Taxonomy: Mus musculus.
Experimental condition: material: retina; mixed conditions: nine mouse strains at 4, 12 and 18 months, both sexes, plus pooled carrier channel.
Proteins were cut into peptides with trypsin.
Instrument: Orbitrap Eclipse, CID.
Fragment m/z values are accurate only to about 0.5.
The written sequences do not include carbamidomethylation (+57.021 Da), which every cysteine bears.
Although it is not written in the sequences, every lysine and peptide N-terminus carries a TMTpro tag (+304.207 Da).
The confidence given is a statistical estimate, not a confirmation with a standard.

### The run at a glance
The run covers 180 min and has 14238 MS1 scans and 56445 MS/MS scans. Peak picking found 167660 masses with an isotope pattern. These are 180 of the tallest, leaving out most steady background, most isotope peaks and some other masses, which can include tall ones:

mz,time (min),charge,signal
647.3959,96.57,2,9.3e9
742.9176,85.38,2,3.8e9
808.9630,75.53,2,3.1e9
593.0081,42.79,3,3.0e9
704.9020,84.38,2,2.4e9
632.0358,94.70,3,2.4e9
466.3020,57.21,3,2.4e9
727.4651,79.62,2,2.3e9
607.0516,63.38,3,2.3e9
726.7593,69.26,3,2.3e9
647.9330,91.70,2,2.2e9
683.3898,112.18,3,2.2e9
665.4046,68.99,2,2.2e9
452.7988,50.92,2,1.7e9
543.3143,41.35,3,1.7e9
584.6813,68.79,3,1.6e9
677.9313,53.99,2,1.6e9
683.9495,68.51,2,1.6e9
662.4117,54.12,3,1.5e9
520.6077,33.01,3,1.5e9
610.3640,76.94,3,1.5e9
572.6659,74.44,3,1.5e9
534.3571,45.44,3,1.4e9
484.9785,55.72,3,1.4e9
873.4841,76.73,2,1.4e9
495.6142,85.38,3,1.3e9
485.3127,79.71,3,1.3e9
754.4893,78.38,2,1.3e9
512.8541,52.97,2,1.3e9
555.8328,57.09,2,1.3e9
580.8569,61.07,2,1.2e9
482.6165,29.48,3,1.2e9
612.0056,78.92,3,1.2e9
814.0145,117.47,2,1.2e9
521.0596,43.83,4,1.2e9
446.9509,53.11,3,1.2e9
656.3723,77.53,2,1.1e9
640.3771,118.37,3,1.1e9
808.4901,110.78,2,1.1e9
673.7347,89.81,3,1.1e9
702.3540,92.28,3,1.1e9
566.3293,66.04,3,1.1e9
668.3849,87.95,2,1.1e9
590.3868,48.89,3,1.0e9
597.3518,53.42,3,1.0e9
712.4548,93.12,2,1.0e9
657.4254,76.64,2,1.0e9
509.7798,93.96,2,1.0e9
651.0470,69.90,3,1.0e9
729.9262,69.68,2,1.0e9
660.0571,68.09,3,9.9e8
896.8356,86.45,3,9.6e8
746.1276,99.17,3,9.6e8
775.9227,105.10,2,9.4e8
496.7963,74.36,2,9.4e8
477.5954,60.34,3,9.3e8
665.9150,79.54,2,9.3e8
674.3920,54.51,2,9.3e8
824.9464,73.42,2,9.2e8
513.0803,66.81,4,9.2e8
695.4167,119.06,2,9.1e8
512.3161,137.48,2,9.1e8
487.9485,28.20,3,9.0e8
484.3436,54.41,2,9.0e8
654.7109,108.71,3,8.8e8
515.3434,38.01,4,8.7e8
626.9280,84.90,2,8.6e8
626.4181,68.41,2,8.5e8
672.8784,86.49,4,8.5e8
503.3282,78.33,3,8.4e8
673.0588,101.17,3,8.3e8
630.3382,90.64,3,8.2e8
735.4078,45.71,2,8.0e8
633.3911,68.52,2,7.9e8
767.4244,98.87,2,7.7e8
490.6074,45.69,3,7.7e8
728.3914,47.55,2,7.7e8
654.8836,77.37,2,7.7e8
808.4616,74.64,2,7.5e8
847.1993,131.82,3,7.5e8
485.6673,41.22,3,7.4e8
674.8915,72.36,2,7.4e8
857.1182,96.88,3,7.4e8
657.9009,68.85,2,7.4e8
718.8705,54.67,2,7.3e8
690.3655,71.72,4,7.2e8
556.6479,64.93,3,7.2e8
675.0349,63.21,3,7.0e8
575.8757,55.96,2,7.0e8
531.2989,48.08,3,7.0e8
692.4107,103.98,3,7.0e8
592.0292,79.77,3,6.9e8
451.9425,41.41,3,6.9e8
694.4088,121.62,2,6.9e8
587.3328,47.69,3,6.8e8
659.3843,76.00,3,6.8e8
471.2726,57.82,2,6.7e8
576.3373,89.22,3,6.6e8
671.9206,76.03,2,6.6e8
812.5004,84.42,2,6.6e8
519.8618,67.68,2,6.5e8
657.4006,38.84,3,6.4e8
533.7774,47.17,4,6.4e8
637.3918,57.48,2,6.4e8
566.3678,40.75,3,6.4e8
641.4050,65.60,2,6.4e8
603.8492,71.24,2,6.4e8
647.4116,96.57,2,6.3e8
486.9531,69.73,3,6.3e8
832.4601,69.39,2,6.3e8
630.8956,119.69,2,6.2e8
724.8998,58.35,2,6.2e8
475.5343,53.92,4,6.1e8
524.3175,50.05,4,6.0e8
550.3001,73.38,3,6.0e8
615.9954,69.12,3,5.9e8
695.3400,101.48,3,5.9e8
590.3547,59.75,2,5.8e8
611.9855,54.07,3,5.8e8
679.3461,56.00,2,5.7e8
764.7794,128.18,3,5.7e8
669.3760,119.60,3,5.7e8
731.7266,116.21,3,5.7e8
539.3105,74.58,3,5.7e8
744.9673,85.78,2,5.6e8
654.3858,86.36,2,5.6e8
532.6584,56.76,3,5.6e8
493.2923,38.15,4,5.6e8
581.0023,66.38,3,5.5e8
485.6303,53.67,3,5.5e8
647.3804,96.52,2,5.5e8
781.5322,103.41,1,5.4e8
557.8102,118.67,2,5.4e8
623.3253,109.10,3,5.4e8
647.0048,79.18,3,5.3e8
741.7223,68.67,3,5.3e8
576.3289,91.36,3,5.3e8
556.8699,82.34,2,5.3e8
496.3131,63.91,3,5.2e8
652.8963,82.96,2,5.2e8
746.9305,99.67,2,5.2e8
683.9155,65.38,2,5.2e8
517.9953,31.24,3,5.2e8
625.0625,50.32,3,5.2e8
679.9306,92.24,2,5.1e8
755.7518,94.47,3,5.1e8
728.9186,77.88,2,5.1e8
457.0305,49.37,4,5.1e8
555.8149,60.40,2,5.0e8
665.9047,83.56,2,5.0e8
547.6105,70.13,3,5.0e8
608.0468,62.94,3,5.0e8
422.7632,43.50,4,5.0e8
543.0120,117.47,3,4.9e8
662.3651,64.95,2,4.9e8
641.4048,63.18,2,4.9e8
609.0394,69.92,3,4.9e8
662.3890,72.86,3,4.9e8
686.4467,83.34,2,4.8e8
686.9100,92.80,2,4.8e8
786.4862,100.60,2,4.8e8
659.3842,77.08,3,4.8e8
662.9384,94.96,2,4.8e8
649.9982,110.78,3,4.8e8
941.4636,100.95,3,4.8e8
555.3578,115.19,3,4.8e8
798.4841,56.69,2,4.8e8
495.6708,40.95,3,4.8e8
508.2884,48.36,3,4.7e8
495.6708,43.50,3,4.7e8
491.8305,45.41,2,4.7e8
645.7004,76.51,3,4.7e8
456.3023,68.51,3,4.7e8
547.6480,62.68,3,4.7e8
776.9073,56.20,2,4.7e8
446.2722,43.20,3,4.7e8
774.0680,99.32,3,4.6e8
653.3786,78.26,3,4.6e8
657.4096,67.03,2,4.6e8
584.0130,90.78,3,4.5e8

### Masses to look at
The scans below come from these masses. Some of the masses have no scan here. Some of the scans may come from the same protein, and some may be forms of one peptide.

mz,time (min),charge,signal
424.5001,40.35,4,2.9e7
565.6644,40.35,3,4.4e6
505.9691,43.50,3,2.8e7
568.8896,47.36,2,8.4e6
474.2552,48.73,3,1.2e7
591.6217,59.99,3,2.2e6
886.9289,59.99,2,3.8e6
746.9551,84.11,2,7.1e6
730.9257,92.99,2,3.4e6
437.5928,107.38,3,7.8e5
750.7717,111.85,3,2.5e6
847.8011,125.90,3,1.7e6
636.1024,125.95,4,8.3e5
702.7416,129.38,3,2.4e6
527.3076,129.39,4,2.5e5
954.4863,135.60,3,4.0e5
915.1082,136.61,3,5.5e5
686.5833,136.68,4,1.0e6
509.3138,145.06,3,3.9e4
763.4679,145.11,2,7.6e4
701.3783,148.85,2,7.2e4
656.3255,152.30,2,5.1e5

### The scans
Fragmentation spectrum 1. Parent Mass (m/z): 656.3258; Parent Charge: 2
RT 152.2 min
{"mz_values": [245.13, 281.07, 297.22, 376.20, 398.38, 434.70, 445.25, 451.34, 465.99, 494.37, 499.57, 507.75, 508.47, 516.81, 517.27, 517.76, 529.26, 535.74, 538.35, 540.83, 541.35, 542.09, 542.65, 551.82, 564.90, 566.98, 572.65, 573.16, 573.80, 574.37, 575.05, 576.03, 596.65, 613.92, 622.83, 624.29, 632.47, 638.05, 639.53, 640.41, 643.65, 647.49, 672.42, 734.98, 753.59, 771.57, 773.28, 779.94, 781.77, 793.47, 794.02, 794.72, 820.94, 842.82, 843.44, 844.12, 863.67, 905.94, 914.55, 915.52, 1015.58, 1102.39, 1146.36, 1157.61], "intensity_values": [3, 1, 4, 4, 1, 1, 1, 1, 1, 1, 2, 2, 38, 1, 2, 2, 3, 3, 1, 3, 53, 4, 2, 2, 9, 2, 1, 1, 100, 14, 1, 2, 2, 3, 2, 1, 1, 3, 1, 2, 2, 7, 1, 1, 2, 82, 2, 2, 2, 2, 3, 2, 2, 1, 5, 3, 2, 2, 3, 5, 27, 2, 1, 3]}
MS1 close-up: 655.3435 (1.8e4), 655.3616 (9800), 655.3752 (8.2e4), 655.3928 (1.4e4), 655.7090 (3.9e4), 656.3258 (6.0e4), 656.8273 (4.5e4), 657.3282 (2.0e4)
Suggested sequence: FSTMPFMF, probability 0.99
Peak annotations: y2 297.22, y4 541.35, b3 640.41, b4 771.57, b6 1015.58, parent-H2O++ 647.49

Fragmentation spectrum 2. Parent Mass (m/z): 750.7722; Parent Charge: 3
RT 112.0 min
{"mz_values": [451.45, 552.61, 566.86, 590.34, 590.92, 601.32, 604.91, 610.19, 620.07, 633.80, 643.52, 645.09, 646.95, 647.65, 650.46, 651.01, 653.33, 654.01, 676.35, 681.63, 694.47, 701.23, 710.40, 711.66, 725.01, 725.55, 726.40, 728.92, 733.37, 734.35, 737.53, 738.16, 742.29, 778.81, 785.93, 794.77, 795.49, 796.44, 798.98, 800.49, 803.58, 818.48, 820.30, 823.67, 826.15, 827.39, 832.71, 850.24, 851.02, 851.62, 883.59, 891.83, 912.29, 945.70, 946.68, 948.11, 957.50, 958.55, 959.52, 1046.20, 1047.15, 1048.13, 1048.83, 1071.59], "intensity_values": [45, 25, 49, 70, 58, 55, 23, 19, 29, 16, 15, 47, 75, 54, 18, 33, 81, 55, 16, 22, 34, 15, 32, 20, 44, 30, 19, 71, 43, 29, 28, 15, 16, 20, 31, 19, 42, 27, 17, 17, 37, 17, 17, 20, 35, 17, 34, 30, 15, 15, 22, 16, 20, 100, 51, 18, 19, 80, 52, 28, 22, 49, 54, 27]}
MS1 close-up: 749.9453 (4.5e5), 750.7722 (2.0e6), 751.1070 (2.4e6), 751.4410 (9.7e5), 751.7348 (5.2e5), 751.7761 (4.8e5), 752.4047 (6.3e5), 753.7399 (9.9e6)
Suggested sequence: LLDSVLPHLYNETK, probability 0.99
Peak annotations: y1 451.45, y2 552.61, y3 681.63, y4 795.49, y5 958.55, y6 1071.59, y7++ 604.91, y8++ 653.33, y9++ 710.40, b4 733.37, b5 832.71, b6 945.70, b8++ 590.34, b9++ 646.95, b10++ 728.92, b11++ 785.93, b12++ 850.24, y4 M+1 796.44, b6 M+1 946.68, y5 M+1 959.52

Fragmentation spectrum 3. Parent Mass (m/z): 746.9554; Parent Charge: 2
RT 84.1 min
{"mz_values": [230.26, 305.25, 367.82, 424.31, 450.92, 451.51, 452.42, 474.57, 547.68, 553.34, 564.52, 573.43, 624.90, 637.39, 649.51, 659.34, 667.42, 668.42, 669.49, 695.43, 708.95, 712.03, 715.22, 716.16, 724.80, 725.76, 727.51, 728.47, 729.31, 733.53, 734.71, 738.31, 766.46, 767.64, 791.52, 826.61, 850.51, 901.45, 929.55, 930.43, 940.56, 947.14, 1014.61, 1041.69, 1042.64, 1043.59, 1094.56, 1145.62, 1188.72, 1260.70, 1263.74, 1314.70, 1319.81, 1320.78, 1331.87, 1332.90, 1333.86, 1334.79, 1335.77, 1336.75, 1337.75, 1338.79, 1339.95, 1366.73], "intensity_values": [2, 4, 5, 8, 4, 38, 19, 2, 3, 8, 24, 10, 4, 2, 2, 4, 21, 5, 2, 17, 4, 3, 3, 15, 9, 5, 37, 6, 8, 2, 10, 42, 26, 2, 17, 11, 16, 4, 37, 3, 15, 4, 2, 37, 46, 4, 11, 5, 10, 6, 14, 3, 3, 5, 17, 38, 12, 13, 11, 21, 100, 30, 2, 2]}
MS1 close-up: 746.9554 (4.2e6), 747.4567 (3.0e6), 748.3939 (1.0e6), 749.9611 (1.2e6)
Suggested sequence: FTNVYIK, probability 0.99
Peak annotations: y1 451.51, y2 564.52, y3 727.51, y4 826.61, y5 940.56, y6 1041.69, b2 553.34, b3 667.42, b4 766.46, b5 929.55, b6 1042.64, b3-H2O 649.51, a1 424.31, a6 1014.61, parent-H2O++ 738.31, b3 M+1 668.42, y3 M+1 728.47, b4 M+1 767.64, b5 M+1 930.43, b6 M+1 1043.59

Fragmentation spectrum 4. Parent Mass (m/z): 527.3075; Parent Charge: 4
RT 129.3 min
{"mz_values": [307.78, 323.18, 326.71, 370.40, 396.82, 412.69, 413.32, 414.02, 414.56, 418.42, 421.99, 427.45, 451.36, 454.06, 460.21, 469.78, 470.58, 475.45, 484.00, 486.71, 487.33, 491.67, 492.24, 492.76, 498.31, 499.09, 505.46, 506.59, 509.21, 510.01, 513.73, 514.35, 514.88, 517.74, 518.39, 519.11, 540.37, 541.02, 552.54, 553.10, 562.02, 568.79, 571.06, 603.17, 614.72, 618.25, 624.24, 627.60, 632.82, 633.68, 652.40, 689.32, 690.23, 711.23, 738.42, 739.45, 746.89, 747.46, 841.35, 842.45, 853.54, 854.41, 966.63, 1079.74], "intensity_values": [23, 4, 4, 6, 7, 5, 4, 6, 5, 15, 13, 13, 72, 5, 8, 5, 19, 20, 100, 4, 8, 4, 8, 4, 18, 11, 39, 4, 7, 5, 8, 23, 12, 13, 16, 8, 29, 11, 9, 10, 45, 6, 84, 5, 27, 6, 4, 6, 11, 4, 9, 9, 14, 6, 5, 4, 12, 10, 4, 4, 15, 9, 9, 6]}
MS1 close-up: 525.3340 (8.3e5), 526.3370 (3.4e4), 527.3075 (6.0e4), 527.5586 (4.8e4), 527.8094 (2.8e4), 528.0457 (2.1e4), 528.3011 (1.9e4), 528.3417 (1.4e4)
Suggested sequence: SIFSNLIGQLDYK, probability 0.99
Peak annotations: y1 451.36, y2++ 307.78, y4 842.45, y4++ 421.99, y6++ 514.35, y7++ 571.06, y8++ 627.60, b2 505.46, b3 652.40, b5 853.54, b6 966.63, b6++ 484.00, b7 1079.74, b7++ 540.37, b9++ 632.82, b11++ 746.89, y7-H2O++ 562.02, b2-H2O 487.33, b2 M+1 506.59, b5 M+1 854.41

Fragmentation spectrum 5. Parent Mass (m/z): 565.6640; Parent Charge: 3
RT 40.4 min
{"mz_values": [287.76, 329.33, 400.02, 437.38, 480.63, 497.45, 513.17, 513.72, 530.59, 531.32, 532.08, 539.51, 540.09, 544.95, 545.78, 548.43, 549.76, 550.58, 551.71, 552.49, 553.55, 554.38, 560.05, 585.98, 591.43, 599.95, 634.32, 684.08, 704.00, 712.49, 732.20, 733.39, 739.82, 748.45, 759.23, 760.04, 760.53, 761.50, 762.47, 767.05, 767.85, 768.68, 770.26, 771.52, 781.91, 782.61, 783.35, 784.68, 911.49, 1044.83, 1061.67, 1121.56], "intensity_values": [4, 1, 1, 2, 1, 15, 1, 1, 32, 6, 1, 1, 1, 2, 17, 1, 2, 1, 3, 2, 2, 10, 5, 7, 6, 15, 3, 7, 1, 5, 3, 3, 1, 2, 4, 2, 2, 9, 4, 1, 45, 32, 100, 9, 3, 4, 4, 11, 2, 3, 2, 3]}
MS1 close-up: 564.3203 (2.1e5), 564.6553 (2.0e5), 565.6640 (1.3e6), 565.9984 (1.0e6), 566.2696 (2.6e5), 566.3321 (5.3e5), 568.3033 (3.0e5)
Suggested sequence: LRPLYNHPAGPR, probability 0.99
Peak annotations: y5 497.45, y6 634.32, y7 748.45, y10 1121.56, b2++ 287.76, b4 784.68, b6++ 531.32, b7++ 599.95, b9++ 684.08, b10++ 712.49, parent-H2O+++ 560.05

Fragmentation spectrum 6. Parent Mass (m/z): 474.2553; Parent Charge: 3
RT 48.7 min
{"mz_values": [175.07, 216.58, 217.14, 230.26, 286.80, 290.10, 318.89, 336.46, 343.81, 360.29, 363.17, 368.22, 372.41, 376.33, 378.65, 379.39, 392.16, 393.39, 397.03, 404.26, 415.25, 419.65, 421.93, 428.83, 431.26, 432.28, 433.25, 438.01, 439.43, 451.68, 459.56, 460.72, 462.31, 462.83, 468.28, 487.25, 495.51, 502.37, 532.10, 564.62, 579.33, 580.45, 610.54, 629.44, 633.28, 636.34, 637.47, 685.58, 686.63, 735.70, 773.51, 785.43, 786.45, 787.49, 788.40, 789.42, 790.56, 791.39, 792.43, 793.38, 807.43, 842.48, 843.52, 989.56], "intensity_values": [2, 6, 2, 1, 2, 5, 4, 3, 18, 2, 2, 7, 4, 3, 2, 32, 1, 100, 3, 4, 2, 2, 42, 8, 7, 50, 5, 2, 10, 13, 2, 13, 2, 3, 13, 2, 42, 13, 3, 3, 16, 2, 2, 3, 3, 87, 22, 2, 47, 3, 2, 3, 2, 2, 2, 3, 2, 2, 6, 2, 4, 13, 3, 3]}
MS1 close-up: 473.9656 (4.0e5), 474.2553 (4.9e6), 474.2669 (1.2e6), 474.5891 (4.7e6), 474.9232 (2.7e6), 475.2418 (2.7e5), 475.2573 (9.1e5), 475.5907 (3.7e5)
Suggested sequence: GPP[+15.9949]GGVGFP[+15.9949]GSR, probability 0.70
Peak annotations: y4 432.28, y5 579.33, y6 636.34, y6++ 318.89, y7++ 368.22, y8 792.43, b4 629.44, b5++ 343.81, b6 785.43, b6++ 393.39, b7 842.48, b7++ 421.93, b8 989.56, b8++ 495.51, a2 431.26, parent-H2O+++ 468.28, y4 M+1 433.25, y5 M+1 580.45, y6 M+1 637.47, b6 M+1 786.45, y8 M+1 793.38, b7 M+1 843.52

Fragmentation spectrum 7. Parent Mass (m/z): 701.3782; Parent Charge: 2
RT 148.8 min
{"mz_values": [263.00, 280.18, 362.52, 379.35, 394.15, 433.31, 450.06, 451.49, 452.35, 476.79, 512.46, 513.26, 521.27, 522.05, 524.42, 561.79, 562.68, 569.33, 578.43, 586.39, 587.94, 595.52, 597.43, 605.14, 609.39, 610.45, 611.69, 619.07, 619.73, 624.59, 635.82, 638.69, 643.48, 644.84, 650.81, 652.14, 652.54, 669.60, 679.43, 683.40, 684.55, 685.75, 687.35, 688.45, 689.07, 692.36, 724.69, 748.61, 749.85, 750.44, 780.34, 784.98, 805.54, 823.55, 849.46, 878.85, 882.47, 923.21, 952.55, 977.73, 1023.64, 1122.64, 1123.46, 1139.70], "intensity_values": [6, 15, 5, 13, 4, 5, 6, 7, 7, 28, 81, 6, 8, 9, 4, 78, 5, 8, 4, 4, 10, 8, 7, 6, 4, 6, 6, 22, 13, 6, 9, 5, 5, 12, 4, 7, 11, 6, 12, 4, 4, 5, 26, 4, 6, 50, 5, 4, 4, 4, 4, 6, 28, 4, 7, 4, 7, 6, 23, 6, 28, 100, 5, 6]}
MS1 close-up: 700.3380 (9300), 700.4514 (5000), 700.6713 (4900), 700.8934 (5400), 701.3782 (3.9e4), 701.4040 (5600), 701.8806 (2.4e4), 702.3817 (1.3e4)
Suggested sequence: NWSLFAVNF, probability 0.99
Peak annotations: y2 280.18, y3 379.35, y5 597.43, b4 805.54, b5 952.55, b6 1023.64, b7 1122.64, y4-NH3 433.31, b7 M+1 1123.46

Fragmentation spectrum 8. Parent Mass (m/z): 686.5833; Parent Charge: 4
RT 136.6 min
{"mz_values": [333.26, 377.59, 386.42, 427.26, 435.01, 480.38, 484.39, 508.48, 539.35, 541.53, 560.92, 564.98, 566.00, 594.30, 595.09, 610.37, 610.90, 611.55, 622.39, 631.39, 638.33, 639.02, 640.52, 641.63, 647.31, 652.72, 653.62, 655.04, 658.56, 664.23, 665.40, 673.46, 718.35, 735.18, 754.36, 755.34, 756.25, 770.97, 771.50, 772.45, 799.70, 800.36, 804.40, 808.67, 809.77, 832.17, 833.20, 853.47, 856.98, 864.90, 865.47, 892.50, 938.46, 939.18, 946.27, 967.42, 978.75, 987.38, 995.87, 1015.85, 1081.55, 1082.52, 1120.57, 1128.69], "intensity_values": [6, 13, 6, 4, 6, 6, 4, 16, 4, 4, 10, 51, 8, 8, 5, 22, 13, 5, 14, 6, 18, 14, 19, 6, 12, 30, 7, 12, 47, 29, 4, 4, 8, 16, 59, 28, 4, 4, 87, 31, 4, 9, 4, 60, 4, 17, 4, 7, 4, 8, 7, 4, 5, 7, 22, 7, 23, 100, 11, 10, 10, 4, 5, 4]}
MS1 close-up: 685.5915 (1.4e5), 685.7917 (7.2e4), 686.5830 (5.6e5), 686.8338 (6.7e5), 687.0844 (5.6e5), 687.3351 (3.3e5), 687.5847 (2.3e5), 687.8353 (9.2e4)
Suggested sequence: FSTMPFLFCNINNVCNFASR, probability 0.99
Peak annotations: y3 333.26, y4 480.38, y5 594.30, y6 754.36, y7 853.47, y8 967.42, y9 1081.55, y11++ 655.04, y12++ 735.18, y13++ 808.67, y14++ 864.90, y15++ 938.46, y16++ 987.38, b2 539.35, b3 640.52, b4 771.50, b6++ 508.48, b7 1128.69, b7++ 564.98, b11++ 832.17, b13++ 946.27, b14++ 995.87, b3-H2O 622.39, b3 M+1 641.63, y6 M+1 755.34, b4 M+1 772.45, y9 M+1 1082.52

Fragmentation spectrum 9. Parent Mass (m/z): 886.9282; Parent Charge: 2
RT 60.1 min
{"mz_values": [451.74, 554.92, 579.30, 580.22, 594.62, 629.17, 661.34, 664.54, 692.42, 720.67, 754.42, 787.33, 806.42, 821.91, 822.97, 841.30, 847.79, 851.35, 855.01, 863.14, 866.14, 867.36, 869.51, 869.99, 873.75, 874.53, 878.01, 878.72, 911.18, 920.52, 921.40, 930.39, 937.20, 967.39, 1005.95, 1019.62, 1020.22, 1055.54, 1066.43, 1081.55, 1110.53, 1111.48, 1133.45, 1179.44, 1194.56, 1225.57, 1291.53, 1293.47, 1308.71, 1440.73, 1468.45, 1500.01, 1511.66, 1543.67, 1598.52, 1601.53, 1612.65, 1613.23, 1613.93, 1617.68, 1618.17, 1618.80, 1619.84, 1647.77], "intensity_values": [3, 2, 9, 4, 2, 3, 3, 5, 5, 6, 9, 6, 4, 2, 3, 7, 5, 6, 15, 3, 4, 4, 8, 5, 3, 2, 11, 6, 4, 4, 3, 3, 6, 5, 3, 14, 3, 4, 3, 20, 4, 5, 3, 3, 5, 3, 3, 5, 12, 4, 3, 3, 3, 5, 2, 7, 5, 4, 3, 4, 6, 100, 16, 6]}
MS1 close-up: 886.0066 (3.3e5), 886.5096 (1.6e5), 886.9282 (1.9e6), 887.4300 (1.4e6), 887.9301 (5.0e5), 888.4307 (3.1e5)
Suggested sequence: CNINNVCNFASR, probability 0.99
Peak annotations: y6 754.42, y9 1081.55, y10 1194.56, y11 1308.71, b2 579.30, b3 692.42, b4 806.42, b5 920.52, b6 1019.62, b9 1440.73, b10 1511.66, a3 664.54, parent-H2O++ 878.01, b2 M+1 580.22, b5 M+1 921.40

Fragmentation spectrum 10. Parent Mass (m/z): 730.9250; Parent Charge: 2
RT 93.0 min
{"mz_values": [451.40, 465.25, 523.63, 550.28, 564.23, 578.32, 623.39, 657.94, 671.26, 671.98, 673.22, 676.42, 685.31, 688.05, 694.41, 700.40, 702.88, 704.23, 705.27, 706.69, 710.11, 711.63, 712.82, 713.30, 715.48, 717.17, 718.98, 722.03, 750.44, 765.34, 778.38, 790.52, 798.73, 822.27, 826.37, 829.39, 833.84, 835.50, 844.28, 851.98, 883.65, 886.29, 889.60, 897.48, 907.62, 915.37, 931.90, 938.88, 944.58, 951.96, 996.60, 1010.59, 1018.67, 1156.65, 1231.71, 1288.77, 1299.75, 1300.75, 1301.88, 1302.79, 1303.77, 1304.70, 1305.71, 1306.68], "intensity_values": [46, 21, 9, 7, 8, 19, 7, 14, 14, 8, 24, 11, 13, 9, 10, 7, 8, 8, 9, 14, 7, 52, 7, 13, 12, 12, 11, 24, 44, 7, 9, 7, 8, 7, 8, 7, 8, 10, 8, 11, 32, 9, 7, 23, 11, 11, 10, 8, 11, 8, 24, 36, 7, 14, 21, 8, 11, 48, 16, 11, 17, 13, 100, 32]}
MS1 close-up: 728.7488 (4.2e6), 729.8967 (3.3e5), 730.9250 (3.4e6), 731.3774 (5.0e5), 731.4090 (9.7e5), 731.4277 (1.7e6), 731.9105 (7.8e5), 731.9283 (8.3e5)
Suggested sequence: CIGDFLK, probability 0.99
Peak annotations: y1 451.40, y3 711.63, y5 883.65, y6 996.60, b1 465.25, b2 578.32, b4 750.44, b5 897.48, b6 1010.59, a2 550.28, parent-H2O++ 722.03, y3 M+1 712.82

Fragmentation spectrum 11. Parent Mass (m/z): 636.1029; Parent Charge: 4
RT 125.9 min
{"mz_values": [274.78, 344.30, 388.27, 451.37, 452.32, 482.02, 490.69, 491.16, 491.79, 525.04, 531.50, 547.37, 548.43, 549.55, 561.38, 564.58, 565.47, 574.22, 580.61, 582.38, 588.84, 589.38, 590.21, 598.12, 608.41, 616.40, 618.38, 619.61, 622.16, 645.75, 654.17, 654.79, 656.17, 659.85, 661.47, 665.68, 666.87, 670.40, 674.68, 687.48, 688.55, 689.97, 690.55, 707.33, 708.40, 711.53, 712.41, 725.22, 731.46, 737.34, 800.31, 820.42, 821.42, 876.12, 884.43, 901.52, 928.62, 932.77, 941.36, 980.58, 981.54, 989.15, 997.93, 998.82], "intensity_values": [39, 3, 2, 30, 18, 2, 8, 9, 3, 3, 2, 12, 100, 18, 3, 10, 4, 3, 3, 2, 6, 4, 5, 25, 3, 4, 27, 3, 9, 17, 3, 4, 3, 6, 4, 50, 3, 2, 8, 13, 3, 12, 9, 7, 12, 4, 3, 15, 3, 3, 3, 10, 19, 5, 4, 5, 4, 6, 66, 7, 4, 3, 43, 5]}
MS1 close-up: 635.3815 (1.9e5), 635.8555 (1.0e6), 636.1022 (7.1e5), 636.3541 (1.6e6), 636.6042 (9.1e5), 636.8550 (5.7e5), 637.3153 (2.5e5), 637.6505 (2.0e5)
Suggested sequence: FLDGNELTLADCNLLPK, probability 0.99
Peak annotations: y1 451.37, y2 548.43, y2++ 274.78, y3 661.47, y9++ 674.68, y10++ 725.22, b4 737.34, b6 980.58, b8++ 598.12, b10++ 689.97, b14++ 941.36, b15++ 997.93, b2-H2O or b7++ 547.37, y2 M+1 549.55, b6 M+1 981.54

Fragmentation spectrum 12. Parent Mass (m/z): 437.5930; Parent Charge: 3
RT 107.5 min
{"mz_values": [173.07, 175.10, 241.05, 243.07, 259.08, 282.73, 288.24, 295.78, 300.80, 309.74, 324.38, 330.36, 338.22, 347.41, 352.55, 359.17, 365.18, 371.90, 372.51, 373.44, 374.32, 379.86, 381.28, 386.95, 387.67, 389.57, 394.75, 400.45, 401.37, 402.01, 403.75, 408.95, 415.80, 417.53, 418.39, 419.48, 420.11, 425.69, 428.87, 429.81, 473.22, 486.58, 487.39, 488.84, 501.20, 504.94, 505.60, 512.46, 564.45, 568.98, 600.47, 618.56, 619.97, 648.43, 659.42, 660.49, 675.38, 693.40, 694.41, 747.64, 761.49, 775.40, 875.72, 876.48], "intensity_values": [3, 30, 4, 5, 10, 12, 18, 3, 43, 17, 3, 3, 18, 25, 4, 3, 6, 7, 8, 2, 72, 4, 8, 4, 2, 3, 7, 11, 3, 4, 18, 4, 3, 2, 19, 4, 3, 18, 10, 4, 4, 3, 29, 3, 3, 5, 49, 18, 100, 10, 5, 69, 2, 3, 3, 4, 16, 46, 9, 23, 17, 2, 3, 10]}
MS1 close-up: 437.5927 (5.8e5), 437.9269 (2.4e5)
Suggested sequence: LSLEEFIR, probability 0.99
Peak annotations: y1 175.10, y2 288.24, y4 564.45, y4++ 282.73, y5 693.40, y5++ 347.41, y6++ 403.75, b1 418.39, b2 505.60, b3 618.56, b4 747.64, b4++ 374.32, b6++ 512.46, b7++ 568.98, y5-H2O 675.38, y5-H2O++ 338.22, b2-H2O 487.39, b3-H2O 600.47, b5 or y7-NH3 876.48, b1 M+1 419.48, y5 M+1 694.41

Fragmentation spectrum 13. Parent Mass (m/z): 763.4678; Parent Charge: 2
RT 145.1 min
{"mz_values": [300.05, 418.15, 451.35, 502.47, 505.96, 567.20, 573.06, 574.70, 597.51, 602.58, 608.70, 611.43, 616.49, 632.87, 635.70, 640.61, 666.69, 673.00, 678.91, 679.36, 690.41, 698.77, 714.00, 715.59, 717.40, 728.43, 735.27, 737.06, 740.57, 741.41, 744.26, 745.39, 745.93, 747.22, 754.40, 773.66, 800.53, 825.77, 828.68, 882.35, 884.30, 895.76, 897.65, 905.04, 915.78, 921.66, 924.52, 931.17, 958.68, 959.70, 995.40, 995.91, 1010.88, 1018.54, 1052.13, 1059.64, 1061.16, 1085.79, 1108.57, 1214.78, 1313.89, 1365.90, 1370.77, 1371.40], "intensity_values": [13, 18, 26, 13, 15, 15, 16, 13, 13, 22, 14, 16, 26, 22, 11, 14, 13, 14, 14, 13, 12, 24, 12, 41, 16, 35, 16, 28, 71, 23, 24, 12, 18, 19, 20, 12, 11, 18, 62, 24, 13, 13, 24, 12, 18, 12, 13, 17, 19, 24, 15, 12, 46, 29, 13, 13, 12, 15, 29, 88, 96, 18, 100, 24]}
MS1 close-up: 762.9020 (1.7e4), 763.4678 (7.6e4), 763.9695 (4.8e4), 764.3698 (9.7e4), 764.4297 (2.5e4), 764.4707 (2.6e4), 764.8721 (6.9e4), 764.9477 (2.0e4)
Suggested sequence: LLALLSLGEVGH, probability 0.99
Peak annotations: y6 611.43, y9 924.52, y11 1108.57, b3 602.58, b4 715.59, b5 828.68, b6 915.78, b8 1085.79, b9 1214.78, b10 1313.89, b11 1370.77, b6-H2O 897.65, b7-H2O 1010.88, a5 800.53, parent-H2O++ 754.40

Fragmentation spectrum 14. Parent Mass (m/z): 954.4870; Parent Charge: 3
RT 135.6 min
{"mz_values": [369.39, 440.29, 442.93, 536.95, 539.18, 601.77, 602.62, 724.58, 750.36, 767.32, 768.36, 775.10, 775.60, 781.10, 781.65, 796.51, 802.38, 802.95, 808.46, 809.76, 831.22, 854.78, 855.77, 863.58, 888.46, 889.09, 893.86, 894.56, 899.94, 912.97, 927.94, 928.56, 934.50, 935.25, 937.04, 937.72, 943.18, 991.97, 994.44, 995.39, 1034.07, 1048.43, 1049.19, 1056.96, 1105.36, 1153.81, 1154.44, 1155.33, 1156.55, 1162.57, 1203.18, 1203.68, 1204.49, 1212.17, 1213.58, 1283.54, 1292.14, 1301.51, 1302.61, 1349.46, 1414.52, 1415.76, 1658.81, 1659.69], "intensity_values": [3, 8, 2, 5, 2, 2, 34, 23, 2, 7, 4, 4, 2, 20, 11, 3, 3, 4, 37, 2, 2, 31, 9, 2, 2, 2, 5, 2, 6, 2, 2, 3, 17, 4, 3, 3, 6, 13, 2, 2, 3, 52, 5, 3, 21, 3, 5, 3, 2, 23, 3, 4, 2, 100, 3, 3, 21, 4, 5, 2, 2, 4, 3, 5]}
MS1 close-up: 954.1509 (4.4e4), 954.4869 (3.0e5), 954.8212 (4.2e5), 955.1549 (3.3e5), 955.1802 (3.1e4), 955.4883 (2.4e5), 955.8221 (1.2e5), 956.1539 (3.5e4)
Suggested sequence: KFSTMPFLFCNINNVCNF, probability 0.99
Peak annotations: y3 440.29, y4 539.18, y6 767.32, y8 994.44, y9 1154.44, y10 1301.51, y11 1414.52, y13 1658.81, b1++ 369.39, b4++ 536.95, b5 1203.68, b5++ 602.62, b7++ 724.58, b8++ 781.10, b9++ 854.78, b10++ 934.50, b11++ 991.97, b12++ 1048.43, b13++ 1105.36, b14++ 1162.57, b16++ 1292.14, y6 M+1 768.36, y9 M+1 1155.33, b5 M+1 1204.49

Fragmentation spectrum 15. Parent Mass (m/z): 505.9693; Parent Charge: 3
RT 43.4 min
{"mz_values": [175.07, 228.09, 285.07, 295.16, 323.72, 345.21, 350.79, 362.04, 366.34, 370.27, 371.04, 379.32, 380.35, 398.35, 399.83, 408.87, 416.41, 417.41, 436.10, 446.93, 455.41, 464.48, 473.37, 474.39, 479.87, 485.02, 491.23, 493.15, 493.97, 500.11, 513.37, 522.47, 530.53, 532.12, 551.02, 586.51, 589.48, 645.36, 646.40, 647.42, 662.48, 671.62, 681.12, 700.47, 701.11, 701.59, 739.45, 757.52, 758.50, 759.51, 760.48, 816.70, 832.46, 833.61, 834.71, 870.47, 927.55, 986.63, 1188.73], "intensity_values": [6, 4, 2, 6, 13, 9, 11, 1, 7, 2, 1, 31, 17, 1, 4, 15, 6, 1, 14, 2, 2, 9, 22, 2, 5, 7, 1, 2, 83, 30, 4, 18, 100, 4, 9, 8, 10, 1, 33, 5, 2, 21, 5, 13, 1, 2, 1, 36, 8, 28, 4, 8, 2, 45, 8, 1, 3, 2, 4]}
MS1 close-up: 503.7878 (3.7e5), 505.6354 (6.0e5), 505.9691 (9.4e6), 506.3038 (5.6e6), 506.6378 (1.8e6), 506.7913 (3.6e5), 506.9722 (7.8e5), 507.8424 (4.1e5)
Suggested sequence: AALAGGALNGALGR, probability 0.45; alternatively AALAGAGLNGALGR, probability 0.40
Peak annotations under the best match: y1 175.07, y3 345.21, y4 416.41, y5 473.37, y7 700.47, y7++ 350.79, b7 816.70, b7++ 408.87, b9++ 522.47, b10++ 551.02, b11++ 586.51, b13++ 671.62, b7-H2O++ 399.83, b9-H2O++ 513.37, b13-H2O++ 662.48, parent-H2O+++ 500.11, y4 M+1 417.41, y5 M+1 474.39

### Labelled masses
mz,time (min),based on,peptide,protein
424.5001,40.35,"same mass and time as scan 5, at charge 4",LRPLYNHPAGPR,Mpc2
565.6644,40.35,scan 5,LRPLYNHPAGPR,Mpc2
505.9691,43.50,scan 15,AALAGGALNGALGR (only a guess),"Slc2a13, if the peptide is right"
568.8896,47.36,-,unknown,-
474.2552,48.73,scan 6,GPP[+15.9949]GGVGFP[+15.9949]GSR (uncertain),"Col4a1, if the peptide is right"
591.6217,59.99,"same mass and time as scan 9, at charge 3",CNINNVCNFASR,Col4a1 (or a close relative)
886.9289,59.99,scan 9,CNINNVCNFASR,Col4a1 (or a close relative)
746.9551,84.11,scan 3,FTNVYIK,Pabpc1
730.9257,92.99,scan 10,CIGDFLK,Cand1
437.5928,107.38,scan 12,LSLEEFIR,Hpca (or a close relative)
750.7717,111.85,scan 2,LLDSVLPHLYNETK,Cand1
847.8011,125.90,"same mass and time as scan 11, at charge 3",FLDGNELTLADCNLLPK,Clic1
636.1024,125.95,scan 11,FLDGNELTLADCNLLPK,Clic1
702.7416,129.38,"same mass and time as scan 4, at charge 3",SIFSNLIGQLDYK,Hadha
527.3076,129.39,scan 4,SIFSNLIGQLDYK,Hadha
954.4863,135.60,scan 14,KFSTMPFLFCNINNVCNF,Col4a1
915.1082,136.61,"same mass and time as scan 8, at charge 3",FSTMPFLFCNINNVCNFASR,Col4a1
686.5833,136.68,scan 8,FSTMPFLFCNINNVCNFASR,Col4a1
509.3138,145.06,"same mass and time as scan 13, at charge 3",LLALLSLGEVGH,Cand1
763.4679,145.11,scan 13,LLALLSLGEVGH,Cand1
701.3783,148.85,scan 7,NWSLFAVNF,Mpc2
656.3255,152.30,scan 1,FSTMPFMF,a variant or close relative of Col4a1

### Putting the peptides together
- Scans 1, 8, 9 and 14: 4 peptides of Collagen alpha-1(IV) chain (Col4a1, P02463) or of its close relatives. Scan 6 may belong here too.
- Scans 2, 10 and 13: 3 peptides of Cullin-associated NEDD8-dissociated protein 1 (Cand1, Q6ZQ38). These scans cover residues 836-847, 1007-1013 and 1044-1057 of its 1230 residues.
- Scans 5 and 7: 2 peptides of Mitochondrial pyruvate carrier 2 (Mpc2, Q9D023). These scans cover residues 28-39 and 93-101 of its 127 residues.